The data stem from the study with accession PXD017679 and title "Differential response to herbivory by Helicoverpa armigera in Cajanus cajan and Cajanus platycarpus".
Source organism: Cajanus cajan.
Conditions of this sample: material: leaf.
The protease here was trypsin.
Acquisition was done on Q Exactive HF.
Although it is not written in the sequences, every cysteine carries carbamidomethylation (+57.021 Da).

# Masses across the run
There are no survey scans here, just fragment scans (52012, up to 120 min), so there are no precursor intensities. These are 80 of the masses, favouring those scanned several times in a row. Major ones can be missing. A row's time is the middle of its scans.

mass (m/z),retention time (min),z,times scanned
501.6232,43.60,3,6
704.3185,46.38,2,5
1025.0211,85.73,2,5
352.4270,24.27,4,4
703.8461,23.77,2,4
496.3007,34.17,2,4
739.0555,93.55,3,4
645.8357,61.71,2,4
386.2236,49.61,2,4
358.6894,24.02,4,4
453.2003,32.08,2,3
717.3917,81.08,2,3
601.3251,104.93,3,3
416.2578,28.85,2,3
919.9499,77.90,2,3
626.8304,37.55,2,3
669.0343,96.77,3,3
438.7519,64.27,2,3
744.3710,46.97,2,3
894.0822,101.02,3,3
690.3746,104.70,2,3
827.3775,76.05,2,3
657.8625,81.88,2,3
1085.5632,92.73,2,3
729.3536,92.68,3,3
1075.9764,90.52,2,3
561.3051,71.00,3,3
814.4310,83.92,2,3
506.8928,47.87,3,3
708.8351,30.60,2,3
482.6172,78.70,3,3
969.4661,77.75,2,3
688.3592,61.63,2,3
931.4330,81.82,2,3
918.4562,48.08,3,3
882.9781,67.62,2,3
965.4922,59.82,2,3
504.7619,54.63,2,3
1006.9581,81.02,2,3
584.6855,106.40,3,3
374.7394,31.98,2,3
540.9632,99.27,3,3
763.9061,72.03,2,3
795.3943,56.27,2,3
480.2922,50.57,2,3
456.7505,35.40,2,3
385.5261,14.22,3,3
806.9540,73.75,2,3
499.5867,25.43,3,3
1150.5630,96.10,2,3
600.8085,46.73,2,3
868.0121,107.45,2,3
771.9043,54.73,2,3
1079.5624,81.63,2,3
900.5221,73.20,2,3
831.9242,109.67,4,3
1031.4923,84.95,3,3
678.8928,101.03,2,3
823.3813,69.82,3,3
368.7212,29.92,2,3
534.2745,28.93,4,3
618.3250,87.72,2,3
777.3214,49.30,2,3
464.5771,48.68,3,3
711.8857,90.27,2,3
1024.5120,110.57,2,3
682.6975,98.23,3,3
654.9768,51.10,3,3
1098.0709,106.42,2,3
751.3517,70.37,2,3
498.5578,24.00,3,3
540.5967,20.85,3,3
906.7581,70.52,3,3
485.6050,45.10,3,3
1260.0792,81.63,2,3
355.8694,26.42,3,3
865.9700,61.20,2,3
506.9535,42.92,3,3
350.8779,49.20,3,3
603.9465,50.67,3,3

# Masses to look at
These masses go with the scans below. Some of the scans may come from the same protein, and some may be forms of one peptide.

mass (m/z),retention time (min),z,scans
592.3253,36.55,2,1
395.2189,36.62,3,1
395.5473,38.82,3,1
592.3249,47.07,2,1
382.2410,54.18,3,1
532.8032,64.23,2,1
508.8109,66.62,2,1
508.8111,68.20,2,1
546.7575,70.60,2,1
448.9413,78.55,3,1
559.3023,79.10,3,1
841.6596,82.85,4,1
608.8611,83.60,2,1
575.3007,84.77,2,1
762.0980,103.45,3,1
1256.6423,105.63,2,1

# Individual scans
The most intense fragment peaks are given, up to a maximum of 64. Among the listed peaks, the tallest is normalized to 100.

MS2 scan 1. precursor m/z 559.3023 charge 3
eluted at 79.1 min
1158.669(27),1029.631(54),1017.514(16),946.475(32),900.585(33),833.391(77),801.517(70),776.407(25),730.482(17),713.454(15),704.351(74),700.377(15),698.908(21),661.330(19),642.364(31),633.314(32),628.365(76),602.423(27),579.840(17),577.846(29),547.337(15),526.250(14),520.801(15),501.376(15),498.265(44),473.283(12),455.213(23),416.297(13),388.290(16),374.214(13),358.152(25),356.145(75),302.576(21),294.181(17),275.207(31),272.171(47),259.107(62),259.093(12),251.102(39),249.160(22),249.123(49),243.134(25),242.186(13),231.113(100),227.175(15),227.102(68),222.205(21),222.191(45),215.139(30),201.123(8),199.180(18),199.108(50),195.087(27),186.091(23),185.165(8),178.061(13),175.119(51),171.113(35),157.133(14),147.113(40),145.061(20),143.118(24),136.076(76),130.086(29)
Interpretation: EFGSPEEVAQTLIKK, probability 0.99
Labelled peaks: 130.086 -> y1-NH3, 147.113 -> y1, 249.123 -> a2, 259.107 -> b2-H2O, 275.207 -> y2, 356.145 -> internal PEE, 388.290 -> y3, 455.213 -> internal PEEV, 501.376 -> y4, 526.250 -> internal PEEVA, 579.840 -> y10^2+, 602.423 -> y5, 628.365 -> y11^2+, 713.454 -> y6-NH3, 730.482 -> y6, 801.517 -> y7, 900.585 -> y8, 1029.631 -> y9, 1158.669 -> y10

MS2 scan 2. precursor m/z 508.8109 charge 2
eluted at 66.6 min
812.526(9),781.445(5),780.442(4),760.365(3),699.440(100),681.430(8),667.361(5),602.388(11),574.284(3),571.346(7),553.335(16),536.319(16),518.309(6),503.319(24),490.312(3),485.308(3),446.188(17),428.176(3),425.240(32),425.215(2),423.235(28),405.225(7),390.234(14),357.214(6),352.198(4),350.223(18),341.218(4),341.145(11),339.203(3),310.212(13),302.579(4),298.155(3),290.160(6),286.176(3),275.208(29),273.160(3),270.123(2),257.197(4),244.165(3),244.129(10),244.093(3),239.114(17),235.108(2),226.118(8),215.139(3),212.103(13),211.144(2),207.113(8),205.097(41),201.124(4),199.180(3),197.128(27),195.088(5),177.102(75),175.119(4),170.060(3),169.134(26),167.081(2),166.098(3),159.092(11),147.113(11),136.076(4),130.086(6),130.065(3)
Interpretation: GFLPVLDKK, probability 0.99
Labelled peaks: 130.086 -> y1-NH3, 147.113 -> y1, 169.134 -> internal PV-CO, 177.102 -> a2, 197.128 -> internal PV, 205.097 -> b2, 211.144 -> internal LP, 244.129 -> internal DK, 257.197 -> y2-H2O, 275.208 -> y2, 310.212 -> internal LPV, 341.218 -> y6-H2O^2+, 350.223 -> y6^2+, 357.214 -> internal LDK, 390.234 -> y3, 425.240 -> internal PVLD, 485.308 -> y4-H2O, 503.319 -> y4, 553.335 -> internal PVLDK, 602.388 -> y5, 681.430 -> y6-H2O, 699.440 -> y6, 812.526 -> y7

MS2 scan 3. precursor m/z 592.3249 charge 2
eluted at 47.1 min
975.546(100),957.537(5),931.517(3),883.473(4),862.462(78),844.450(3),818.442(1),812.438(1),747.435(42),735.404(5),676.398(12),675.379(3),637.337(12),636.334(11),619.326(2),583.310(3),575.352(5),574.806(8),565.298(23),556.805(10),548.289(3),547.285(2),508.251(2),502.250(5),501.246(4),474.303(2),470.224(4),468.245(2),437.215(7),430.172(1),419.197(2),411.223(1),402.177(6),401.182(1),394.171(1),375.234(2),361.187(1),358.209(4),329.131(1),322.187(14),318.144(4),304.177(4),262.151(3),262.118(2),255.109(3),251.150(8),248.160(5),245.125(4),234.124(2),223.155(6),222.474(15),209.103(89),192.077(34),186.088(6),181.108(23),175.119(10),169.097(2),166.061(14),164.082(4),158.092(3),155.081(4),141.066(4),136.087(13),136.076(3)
Interpretation: HALSTVSIGNGK, probability 0.55
Labelled peaks: 181.108 -> a2, 209.103 -> b2, 304.177 -> b3-H2O, 322.187 -> b3, 583.310 -> p-H2O^2+, 844.450 -> y9-H2O, 862.462 -> y9, 957.537 -> y10-H2O, 975.546 -> y10
Probable second peptide in the scan: GGANFVAPGYTK (2+), giving 186.088 -> b3, 248.160 -> y2, 411.223 -> y3, 468.245 -> y4, 565.298 -> y5, 636.334 -> y6, 735.404 -> y7

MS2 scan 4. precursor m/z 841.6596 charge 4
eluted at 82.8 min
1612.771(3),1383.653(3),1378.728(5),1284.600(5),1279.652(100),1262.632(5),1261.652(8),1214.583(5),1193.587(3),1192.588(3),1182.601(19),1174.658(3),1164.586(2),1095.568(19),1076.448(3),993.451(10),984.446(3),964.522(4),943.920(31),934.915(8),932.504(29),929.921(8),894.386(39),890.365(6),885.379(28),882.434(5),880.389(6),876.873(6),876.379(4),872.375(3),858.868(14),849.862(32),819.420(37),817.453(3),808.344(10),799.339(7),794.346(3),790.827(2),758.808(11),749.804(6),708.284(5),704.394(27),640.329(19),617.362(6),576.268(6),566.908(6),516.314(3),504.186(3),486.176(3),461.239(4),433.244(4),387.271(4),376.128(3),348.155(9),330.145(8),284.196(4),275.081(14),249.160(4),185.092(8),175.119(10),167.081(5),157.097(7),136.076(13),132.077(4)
Interpretation: no confident match

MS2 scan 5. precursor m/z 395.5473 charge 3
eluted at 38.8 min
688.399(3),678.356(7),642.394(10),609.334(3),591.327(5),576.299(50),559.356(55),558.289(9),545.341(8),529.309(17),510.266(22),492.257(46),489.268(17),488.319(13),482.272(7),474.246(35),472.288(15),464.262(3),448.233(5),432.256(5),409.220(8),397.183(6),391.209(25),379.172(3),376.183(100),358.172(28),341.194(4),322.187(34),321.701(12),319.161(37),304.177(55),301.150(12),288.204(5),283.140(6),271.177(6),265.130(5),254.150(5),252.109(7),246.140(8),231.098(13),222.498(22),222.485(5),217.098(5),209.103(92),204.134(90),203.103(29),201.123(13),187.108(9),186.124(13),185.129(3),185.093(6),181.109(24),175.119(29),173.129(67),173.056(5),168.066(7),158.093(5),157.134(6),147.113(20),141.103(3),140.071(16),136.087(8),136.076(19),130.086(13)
Interpretation: HALSTVSIGN(+0.98)GK, probability 0.99
Labelled peaks: 130.086 -> y1-NH3, 147.113 -> y1, 157.134 -> internal AL-CO, 173.056 -> internal GN(+0.98), 173.129 -> internal LS-CO, 181.109 -> a2, 185.129 -> internal AL, 186.124 -> y2-H2O, 187.108 -> y2-NH3, 201.123 -> internal LS, 204.134 -> y2, 209.103 -> b2, 301.150 -> y3-H2O, 304.177 -> b3-H2O, 319.161 -> y3, 322.187 -> b3, 358.172 -> y4-H2O, 376.183 -> y4, 391.209 -> b4-H2O, 409.220 -> b4, 482.272 -> a5, 489.268 -> y5, 492.257 -> b5-H2O, 510.266 -> b5, 558.289 -> y6-H2O, 576.299 -> y6, 591.327 -> b6-H2O, 609.334 -> b6, 678.356 -> b7-H2O

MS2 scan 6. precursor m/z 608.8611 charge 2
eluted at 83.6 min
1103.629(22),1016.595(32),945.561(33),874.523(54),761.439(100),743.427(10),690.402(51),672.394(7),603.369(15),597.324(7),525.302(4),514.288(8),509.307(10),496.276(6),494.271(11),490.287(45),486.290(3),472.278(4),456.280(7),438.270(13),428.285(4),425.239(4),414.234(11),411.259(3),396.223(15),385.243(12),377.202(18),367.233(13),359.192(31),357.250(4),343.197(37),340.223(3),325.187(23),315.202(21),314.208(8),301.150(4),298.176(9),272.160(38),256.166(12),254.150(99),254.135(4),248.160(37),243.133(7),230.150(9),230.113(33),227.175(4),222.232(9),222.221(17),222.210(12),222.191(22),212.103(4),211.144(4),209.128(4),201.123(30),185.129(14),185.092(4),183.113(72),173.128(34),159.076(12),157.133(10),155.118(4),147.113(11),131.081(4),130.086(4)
Interpretation: LSAAIASILETK, probability 0.99
Labelled peaks: 130.086 -> y1-NH3, 131.081 -> internal SA-CO, 147.113 -> y1, 157.133 -> internal AI-CO, 159.076 -> internal SA, 173.128 -> a2, 183.113 -> b2-H2O, 185.129 -> internal AI, 201.123 -> b2, 212.103 -> internal SAA-H2O, 227.175 -> internal IL, 230.113 -> internal SAA, 230.150 -> y2-H2O, 243.133 -> internal LE, 248.160 -> y2, 254.150 -> b3-H2O, 256.166 -> internal AAI, 272.160 -> b3, 314.208 -> internal SIL, 315.202 -> a4, 325.187 -> b4-H2O, 343.197 -> b4, 359.192 -> y3-H2O, 377.202 -> y3, 385.243 -> internal IASI, 428.285 -> a5, 438.270 -> b5-H2O, 456.280 -> b5, 472.278 -> y4-H2O, 490.287 -> y4, 509.307 -> b6-H2O, 603.369 -> y5, 672.394 -> y6-H2O, 690.402 -> y6, 743.427 -> y7-H2O, 761.439 -> y7, 874.523 -> y8, 945.561 -> y9, 1016.595 -> y10, 1103.629 -> y11

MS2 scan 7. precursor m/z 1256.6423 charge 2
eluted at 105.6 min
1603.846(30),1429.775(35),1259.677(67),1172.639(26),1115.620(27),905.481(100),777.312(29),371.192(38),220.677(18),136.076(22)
Interpretation: LEQLYFDSSGISGPIPSTFANLR, probability 0.90
Labelled peaks: 136.076 -> immonium Y, 371.192 -> b3, 905.481 -> y8, 1115.620 -> y10, 1172.639 -> y11, 1259.677 -> y12, 1429.775 -> y14, 1603.846 -> y16

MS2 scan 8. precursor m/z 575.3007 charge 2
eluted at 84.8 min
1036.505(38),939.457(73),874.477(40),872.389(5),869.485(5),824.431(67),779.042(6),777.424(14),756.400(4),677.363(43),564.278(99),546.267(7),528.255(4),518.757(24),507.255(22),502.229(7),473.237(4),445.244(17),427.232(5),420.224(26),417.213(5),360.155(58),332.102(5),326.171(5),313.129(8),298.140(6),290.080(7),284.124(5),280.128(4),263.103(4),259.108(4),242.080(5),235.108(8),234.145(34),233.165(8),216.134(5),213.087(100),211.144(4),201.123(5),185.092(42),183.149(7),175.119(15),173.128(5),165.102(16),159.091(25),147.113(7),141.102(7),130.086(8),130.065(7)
Interpretation: IPDFIGSWSK, probability 0.99
Labelled peaks: 130.086 -> y1-NH3, 147.113 -> y1, 159.091 -> immonium W, 183.149 -> a2, 185.092 -> internal PD-CO, 211.144 -> b2, 213.087 -> internal PD, 216.134 -> y2-H2O, 234.145 -> y2, 235.108 -> internal DF-CO, 263.103 -> internal DF, 326.171 -> b3, 360.155 -> internal PDF, 420.224 -> y3, 445.244 -> a4, 473.237 -> b4, 507.255 -> y4, 518.757 -> y9^2+, 546.267 -> y5-H2O, 564.278 -> y5, 677.363 -> y6, 824.431 -> y7, 939.457 -> y8, 1036.505 -> y9

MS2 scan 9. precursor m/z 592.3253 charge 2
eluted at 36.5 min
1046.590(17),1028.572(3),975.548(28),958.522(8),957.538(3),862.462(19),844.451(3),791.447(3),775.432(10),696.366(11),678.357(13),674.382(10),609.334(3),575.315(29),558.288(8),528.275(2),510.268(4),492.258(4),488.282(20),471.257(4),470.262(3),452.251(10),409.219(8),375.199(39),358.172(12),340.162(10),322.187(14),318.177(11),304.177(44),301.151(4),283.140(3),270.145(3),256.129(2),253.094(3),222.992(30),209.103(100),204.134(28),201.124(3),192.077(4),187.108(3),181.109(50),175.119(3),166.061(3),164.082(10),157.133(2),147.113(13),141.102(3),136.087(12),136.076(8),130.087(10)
Relative to scan 5, the neutral mass is about 0.98 Da lighter. Recurring here: that scan's b2, b3, b4, b5, b6, y1 and y2. Moved by the same mass: scan 5's y3 to 318.177, y4 to 375.199, y5 to 488.282, y6 to 575.315.
Interpretation: HALSTVSIGNGK, probability 0.99
Labelled peaks: 130.087 -> y1-NH3, 147.113 -> y1, 181.109 -> a2, 187.108 -> y2-NH3, 201.124 -> internal LS, 204.134 -> y2, 209.103 -> b2, 301.151 -> y3-NH3, 304.177 -> b3-H2O, 318.177 -> y3, 322.187 -> b3, 358.172 -> y4-NH3, 375.199 -> y4, 409.219 -> b4, 471.257 -> y5-NH3, 488.282 -> y5, 492.258 -> b5-H2O, 510.268 -> b5, 558.288 -> y6-NH3, 575.315 -> y6, 609.334 -> b6, 674.382 -> y7, 678.357 -> b7-H2O, 696.366 -> b7, 775.432 -> y8, 791.447 -> b8-H2O, 844.451 -> y9-H2O, 862.462 -> y9, 957.538 -> y10-H2O, 958.522 -> y10-NH3, 975.548 -> y10, 1028.572 -> y11-H2O, 1046.590 -> y11

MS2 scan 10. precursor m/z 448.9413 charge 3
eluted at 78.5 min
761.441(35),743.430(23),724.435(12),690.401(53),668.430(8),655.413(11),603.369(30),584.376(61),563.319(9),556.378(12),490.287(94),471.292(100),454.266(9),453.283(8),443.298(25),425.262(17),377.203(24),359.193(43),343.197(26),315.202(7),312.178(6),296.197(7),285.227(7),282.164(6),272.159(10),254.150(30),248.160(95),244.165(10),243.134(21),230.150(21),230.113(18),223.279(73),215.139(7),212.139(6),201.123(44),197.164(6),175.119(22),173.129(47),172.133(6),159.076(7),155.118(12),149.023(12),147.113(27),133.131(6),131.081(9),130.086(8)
Against scan 6, this peptide measures about 128.09 Da heavier. Recurring here: scan 6's y1, y2, y3, y4, y5, y6 and y7. Shifted by that mass: that scan's b4 to 471.292 (b5 here), b5 to 584.376 (b6 here).
Interpretation: KLSAAIASILETK, probability 0.99
Labelled peaks: 130.086 -> y1-NH3, 131.081 -> internal SA-CO, 147.113 -> y1, 159.076 -> internal SA, 173.129 -> internal LS-CO, 201.123 -> internal LS, 215.139 -> internal LE-CO, 230.113 -> internal SAA, 230.150 -> y2-H2O, 243.134 -> internal LE, 248.160 -> y2, 254.150 -> internal LSA-H2O, 272.159 -> internal LSA, 343.197 -> internal LSAA, 359.193 -> y3-H2O, 377.203 -> y3, 443.298 -> a5, 453.283 -> b5-H2O, 454.266 -> b5-NH3, 471.292 -> b5, 490.287 -> y4, 556.378 -> a6, 584.376 -> b6, 603.369 -> y5, 655.413 -> b7, 690.401 -> y6, 724.435 -> b8-H2O, 743.430 -> y7-H2O, 761.441 -> y7

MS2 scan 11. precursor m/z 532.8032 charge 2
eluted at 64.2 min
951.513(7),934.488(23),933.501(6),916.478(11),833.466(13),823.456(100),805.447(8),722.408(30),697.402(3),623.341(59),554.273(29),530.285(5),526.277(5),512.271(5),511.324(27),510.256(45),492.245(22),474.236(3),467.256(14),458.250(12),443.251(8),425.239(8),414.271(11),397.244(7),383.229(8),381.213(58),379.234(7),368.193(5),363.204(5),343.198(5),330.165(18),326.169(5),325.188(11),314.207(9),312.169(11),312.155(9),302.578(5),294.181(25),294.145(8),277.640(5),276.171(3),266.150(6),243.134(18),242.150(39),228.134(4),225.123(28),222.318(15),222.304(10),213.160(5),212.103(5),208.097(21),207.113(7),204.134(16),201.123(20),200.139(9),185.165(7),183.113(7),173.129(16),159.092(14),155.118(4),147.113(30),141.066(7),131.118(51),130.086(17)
Interpretation: no peptide assigned

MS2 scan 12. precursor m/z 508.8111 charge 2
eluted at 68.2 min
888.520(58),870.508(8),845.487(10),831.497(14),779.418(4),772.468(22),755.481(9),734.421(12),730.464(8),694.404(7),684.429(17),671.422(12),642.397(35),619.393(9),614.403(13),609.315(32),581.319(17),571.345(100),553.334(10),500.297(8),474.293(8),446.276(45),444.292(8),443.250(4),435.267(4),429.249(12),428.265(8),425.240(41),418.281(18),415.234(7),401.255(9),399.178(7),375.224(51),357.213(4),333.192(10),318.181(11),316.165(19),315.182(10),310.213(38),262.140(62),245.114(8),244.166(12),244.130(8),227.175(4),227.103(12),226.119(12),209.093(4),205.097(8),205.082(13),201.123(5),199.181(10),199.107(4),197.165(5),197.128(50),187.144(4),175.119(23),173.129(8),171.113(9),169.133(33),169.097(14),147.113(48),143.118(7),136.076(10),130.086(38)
Interpretation: KGFLPVLDK, probability 0.99
Labelled peaks: 130.086 -> y1-NH3, 147.113 -> y1, 169.097 -> b2-NH3, 169.133 -> internal PV-CO, 197.128 -> internal PV, 205.097 -> internal GF, 244.130 -> y2-H2O, 245.114 -> y2-NH3, 262.140 -> y2, 310.213 -> internal LPV, 315.182 -> b3-H2O, 316.165 -> b3-NH3, 318.181 -> internal GFL, 333.192 -> b3, 357.213 -> y3-H2O, 375.224 -> y3, 415.234 -> internal GFLP, 418.281 -> a4, 425.240 -> internal PVLD, 428.265 -> b4-H2O, 429.249 -> b4-NH3, 446.276 -> b4, 474.293 -> y4, 500.297 -> p-NH3^2+, 553.334 -> y5-H2O, 571.345 -> y5, 614.403 -> a6, 642.397 -> b6, 684.429 -> y6, 755.481 -> b7, 831.497 -> y7, 870.508 -> b8, 888.520 -> y8

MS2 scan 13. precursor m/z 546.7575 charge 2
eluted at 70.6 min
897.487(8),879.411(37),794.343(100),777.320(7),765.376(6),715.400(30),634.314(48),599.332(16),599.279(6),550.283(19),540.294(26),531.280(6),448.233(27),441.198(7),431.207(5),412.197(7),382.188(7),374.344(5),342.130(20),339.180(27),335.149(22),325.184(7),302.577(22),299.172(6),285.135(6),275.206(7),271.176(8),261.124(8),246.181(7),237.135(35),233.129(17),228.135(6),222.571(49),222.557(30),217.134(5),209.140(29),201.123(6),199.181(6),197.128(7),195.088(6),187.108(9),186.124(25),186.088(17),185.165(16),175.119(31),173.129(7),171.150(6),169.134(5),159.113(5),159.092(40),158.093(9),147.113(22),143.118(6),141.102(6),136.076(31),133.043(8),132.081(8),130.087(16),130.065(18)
Interpretation: AGGLCWLCR, probability 0.99
Labelled peaks: 133.043 -> immonium C(cam), 158.093 -> a3, 159.092 -> immonium W, 175.119 -> y1, 186.088 -> b3, 228.135 -> internal GGL, 271.176 -> a4, 299.172 -> b4, 335.149 -> y2, 431.207 -> y3-NH3, 441.198 -> b5-H2O, 448.233 -> y3, 634.314 -> y4, 777.320 -> y5-NH3, 794.343 -> y5

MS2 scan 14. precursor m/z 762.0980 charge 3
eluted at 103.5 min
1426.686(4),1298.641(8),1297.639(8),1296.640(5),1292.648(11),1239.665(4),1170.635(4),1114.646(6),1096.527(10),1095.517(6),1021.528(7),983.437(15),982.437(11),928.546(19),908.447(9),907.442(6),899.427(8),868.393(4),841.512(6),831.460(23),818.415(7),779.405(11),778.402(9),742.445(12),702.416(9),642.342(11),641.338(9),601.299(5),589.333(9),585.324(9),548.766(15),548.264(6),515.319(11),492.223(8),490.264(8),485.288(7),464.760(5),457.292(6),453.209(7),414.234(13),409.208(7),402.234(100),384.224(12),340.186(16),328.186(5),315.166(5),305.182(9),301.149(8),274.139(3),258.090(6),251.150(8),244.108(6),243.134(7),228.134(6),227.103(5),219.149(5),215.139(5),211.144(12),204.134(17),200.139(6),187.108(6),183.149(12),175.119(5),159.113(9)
Interpretation: VFKDVIEPLESVSVNLIPTGK, probability 0.99
Labelled peaks: 183.149 -> internal PL-CO, 187.108 -> y2-NH3, 200.139 -> internal NL-CO, 204.134 -> y2, 211.144 -> internal PL, 215.139 -> internal IE-CO, 219.149 -> a2, 227.103 -> internal EP, 228.134 -> internal NL, 243.134 -> internal IE, 274.139 -> internal SVS, 301.149 -> internal SVN, 305.182 -> y3, 328.186 -> internal DVI, 340.186 -> internal IEP, 384.224 -> y4-H2O, 402.234 -> y4, 414.234 -> internal SVNL, 464.760 -> b8^2+, 490.264 -> b4, 515.319 -> y5, 589.333 -> b5, 702.416 -> b6, 742.445 -> y7, 831.460 -> b7, 841.512 -> y8, 928.546 -> y9, 1114.646 -> y11, 1170.635 -> b10, 1239.665 -> b11-H2O

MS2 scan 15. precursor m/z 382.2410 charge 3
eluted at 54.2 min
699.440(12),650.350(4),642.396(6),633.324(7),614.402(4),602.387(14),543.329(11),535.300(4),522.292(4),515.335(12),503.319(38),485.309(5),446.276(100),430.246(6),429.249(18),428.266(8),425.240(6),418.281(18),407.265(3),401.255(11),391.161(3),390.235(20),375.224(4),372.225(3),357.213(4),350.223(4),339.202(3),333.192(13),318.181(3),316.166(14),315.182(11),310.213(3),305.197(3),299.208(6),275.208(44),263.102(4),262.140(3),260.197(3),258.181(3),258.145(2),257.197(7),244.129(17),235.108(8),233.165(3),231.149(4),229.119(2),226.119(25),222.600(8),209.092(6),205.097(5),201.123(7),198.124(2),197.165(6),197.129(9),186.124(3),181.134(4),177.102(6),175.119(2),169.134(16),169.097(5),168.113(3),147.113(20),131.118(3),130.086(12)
Against scan 12, this peptide measures about 128.09 Da heavier. The peaks in common include scan 12's b3, b4, b6 and y1. Moved by the same mass: that scan's y2 to 390.235 (y3 here), y3 to 503.319 (y4 here), y4 to 602.387 (y5 here), y5 to 699.440 (y6 here).
Interpretation: KGFLPVLDKK, probability 0.99
Labelled peaks: 130.086 -> y1-NH3, 147.113 -> y1, 168.113 -> b2-H2O, 169.097 -> b2-NH3, 169.134 -> internal PV-CO, 177.102 -> internal GF-CO, 186.124 -> b2, 197.129 -> internal PV, 201.123 -> internal LD-CO, 205.097 -> internal GF, 229.119 -> internal LD, 244.129 -> internal DK, 257.197 -> y2-H2O, 258.181 -> y2-NH3, 275.208 -> y2, 305.197 -> a3, 310.213 -> internal LPV, 315.182 -> b3-H2O, 316.166 -> b3-NH3, 318.181 -> internal GFL, 333.192 -> b3, 350.223 -> y6^2+, 357.213 -> internal LDK, 372.225 -> y3-H2O, 390.235 -> y3, 418.281 -> a4, 425.240 -> internal PVLD, 428.266 -> b4-H2O, 429.249 -> b4-NH3, 446.276 -> b4, 485.309 -> y4-H2O, 503.319 -> y4, 515.335 -> a5, 543.329 -> b5, 602.387 -> y5, 614.402 -> a6, 642.396 -> b6, 699.440 -> y6

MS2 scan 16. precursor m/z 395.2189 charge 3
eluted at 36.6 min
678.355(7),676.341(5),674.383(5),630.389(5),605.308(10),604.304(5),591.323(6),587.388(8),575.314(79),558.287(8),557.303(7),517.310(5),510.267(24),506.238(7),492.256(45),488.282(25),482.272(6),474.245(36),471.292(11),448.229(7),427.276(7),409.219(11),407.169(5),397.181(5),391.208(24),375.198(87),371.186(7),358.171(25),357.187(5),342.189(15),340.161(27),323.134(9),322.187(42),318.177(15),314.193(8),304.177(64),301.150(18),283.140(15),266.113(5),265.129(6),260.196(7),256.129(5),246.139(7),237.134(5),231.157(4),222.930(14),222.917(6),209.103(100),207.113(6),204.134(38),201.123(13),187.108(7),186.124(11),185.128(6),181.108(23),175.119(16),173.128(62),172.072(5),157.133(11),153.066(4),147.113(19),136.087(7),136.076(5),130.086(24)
The same neutral mass as scan 9, at another charge and at about the same time. The peaks in common include that scan's b5, y1, y2, y3, y4, y5, y6 and y7.
Interpretation: HALSTVSIGNGK, probability 0.99
Labelled peaks: 130.086 -> y1-NH3, 147.113 -> y1, 157.133 -> internal AL-CO, 172.072 -> internal GN, 173.128 -> internal LS-CO, 181.108 -> a2, 185.128 -> internal AL, 186.124 -> y2-H2O, 187.108 -> y2-NH3, 201.123 -> internal LS, 204.134 -> y2, 209.103 -> b2, 301.150 -> y3-NH3, 304.177 -> b3-H2O, 318.177 -> y3, 322.187 -> b3, 357.187 -> y4-H2O, 358.171 -> y4-NH3, 375.198 -> y4, 391.208 -> b4-H2O, 409.219 -> b4, 482.272 -> a5, 488.282 -> y5, 492.256 -> b5-H2O, 510.267 -> b5, 557.303 -> y6-H2O, 558.287 -> y6-NH3, 575.314 -> y6, 591.323 -> b6-H2O, 674.383 -> y7, 678.355 -> b7-H2O

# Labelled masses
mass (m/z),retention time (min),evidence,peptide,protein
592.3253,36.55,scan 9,HALSTVSIGNGK,PsbP C-terminal domain-containing protein (A0A151S7E6)
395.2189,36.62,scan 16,HALSTVSIGNGK,PsbP C-terminal domain-containing protein (A0A151S7E6)
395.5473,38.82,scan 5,HALSTVSIGN(+0.98)GK,PsbP C-terminal domain-containing protein (A0A151S7E6)
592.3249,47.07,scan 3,HALSTVSIGNGK (uncertain),"PsbP C-terminal domain-containing protein (A0A151S7E6), if the peptide is right"
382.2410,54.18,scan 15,KGFLPVLDKK,PsbP C-terminal domain-containing protein (A0A151S7E6)
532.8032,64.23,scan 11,unknown,-
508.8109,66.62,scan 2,GFLPVLDKK,PsbP C-terminal domain-containing protein (A0A151S7E6)
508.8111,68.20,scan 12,KGFLPVLDK,PsbP C-terminal domain-containing protein (A0A151S7E6)
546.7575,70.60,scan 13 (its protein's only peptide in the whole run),AGGLCWLCR,BSD2 cysteine rich domain-containing protein (A0A151QSP6) (rests on one peptide)
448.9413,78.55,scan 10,KLSAAIASILETK,Macrophage migration inhibitory factor isogeny (A0A151T9B0)
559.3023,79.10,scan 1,EFGSPEEVAQTLIKK,PsbP C-terminal domain-containing protein (A0A151S7E6)
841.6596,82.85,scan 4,unknown,-
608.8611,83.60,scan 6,LSAAIASILETK,Macrophage migration inhibitory factor isogeny (A0A151T9B0)
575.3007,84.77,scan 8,IPDFIGSWSK,non-specific serine/threonine protein kinase (A0A151U1R6)
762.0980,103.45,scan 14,VFKDVIEPLESVSVNLIPTGK,PsbP C-terminal domain-containing protein (A0A151S7E6)
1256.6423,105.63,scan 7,LEQLYFDSSGISGPIPSTFANLR,non-specific serine/threonine protein kinase (A0A151U1R6)

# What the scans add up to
- Scans 1, 2, 5, 9, 12, 14, 15 and 16: 6 peptides of PsbP C-terminal domain-containing protein (KK1_027434, A0A151S7E6). These scans cover residues 67-76, 98-118, 123-137 and 176-187 of its 219 residues. Scan 3 may belong here too.
- Scans 6 and 10: 2 peptides of Macrophage migration inhibitory factor isogeny (KK1_018195, A0A151T9B0). These scans cover residues 76-88 of its 135 residues.
- Scans 7 and 8: 2 peptides of non-specific serine/threonine protein kinase (KK1_005884, A0A151U1R6). These scans cover residues 157-179 and 195-204 of its 996 residues.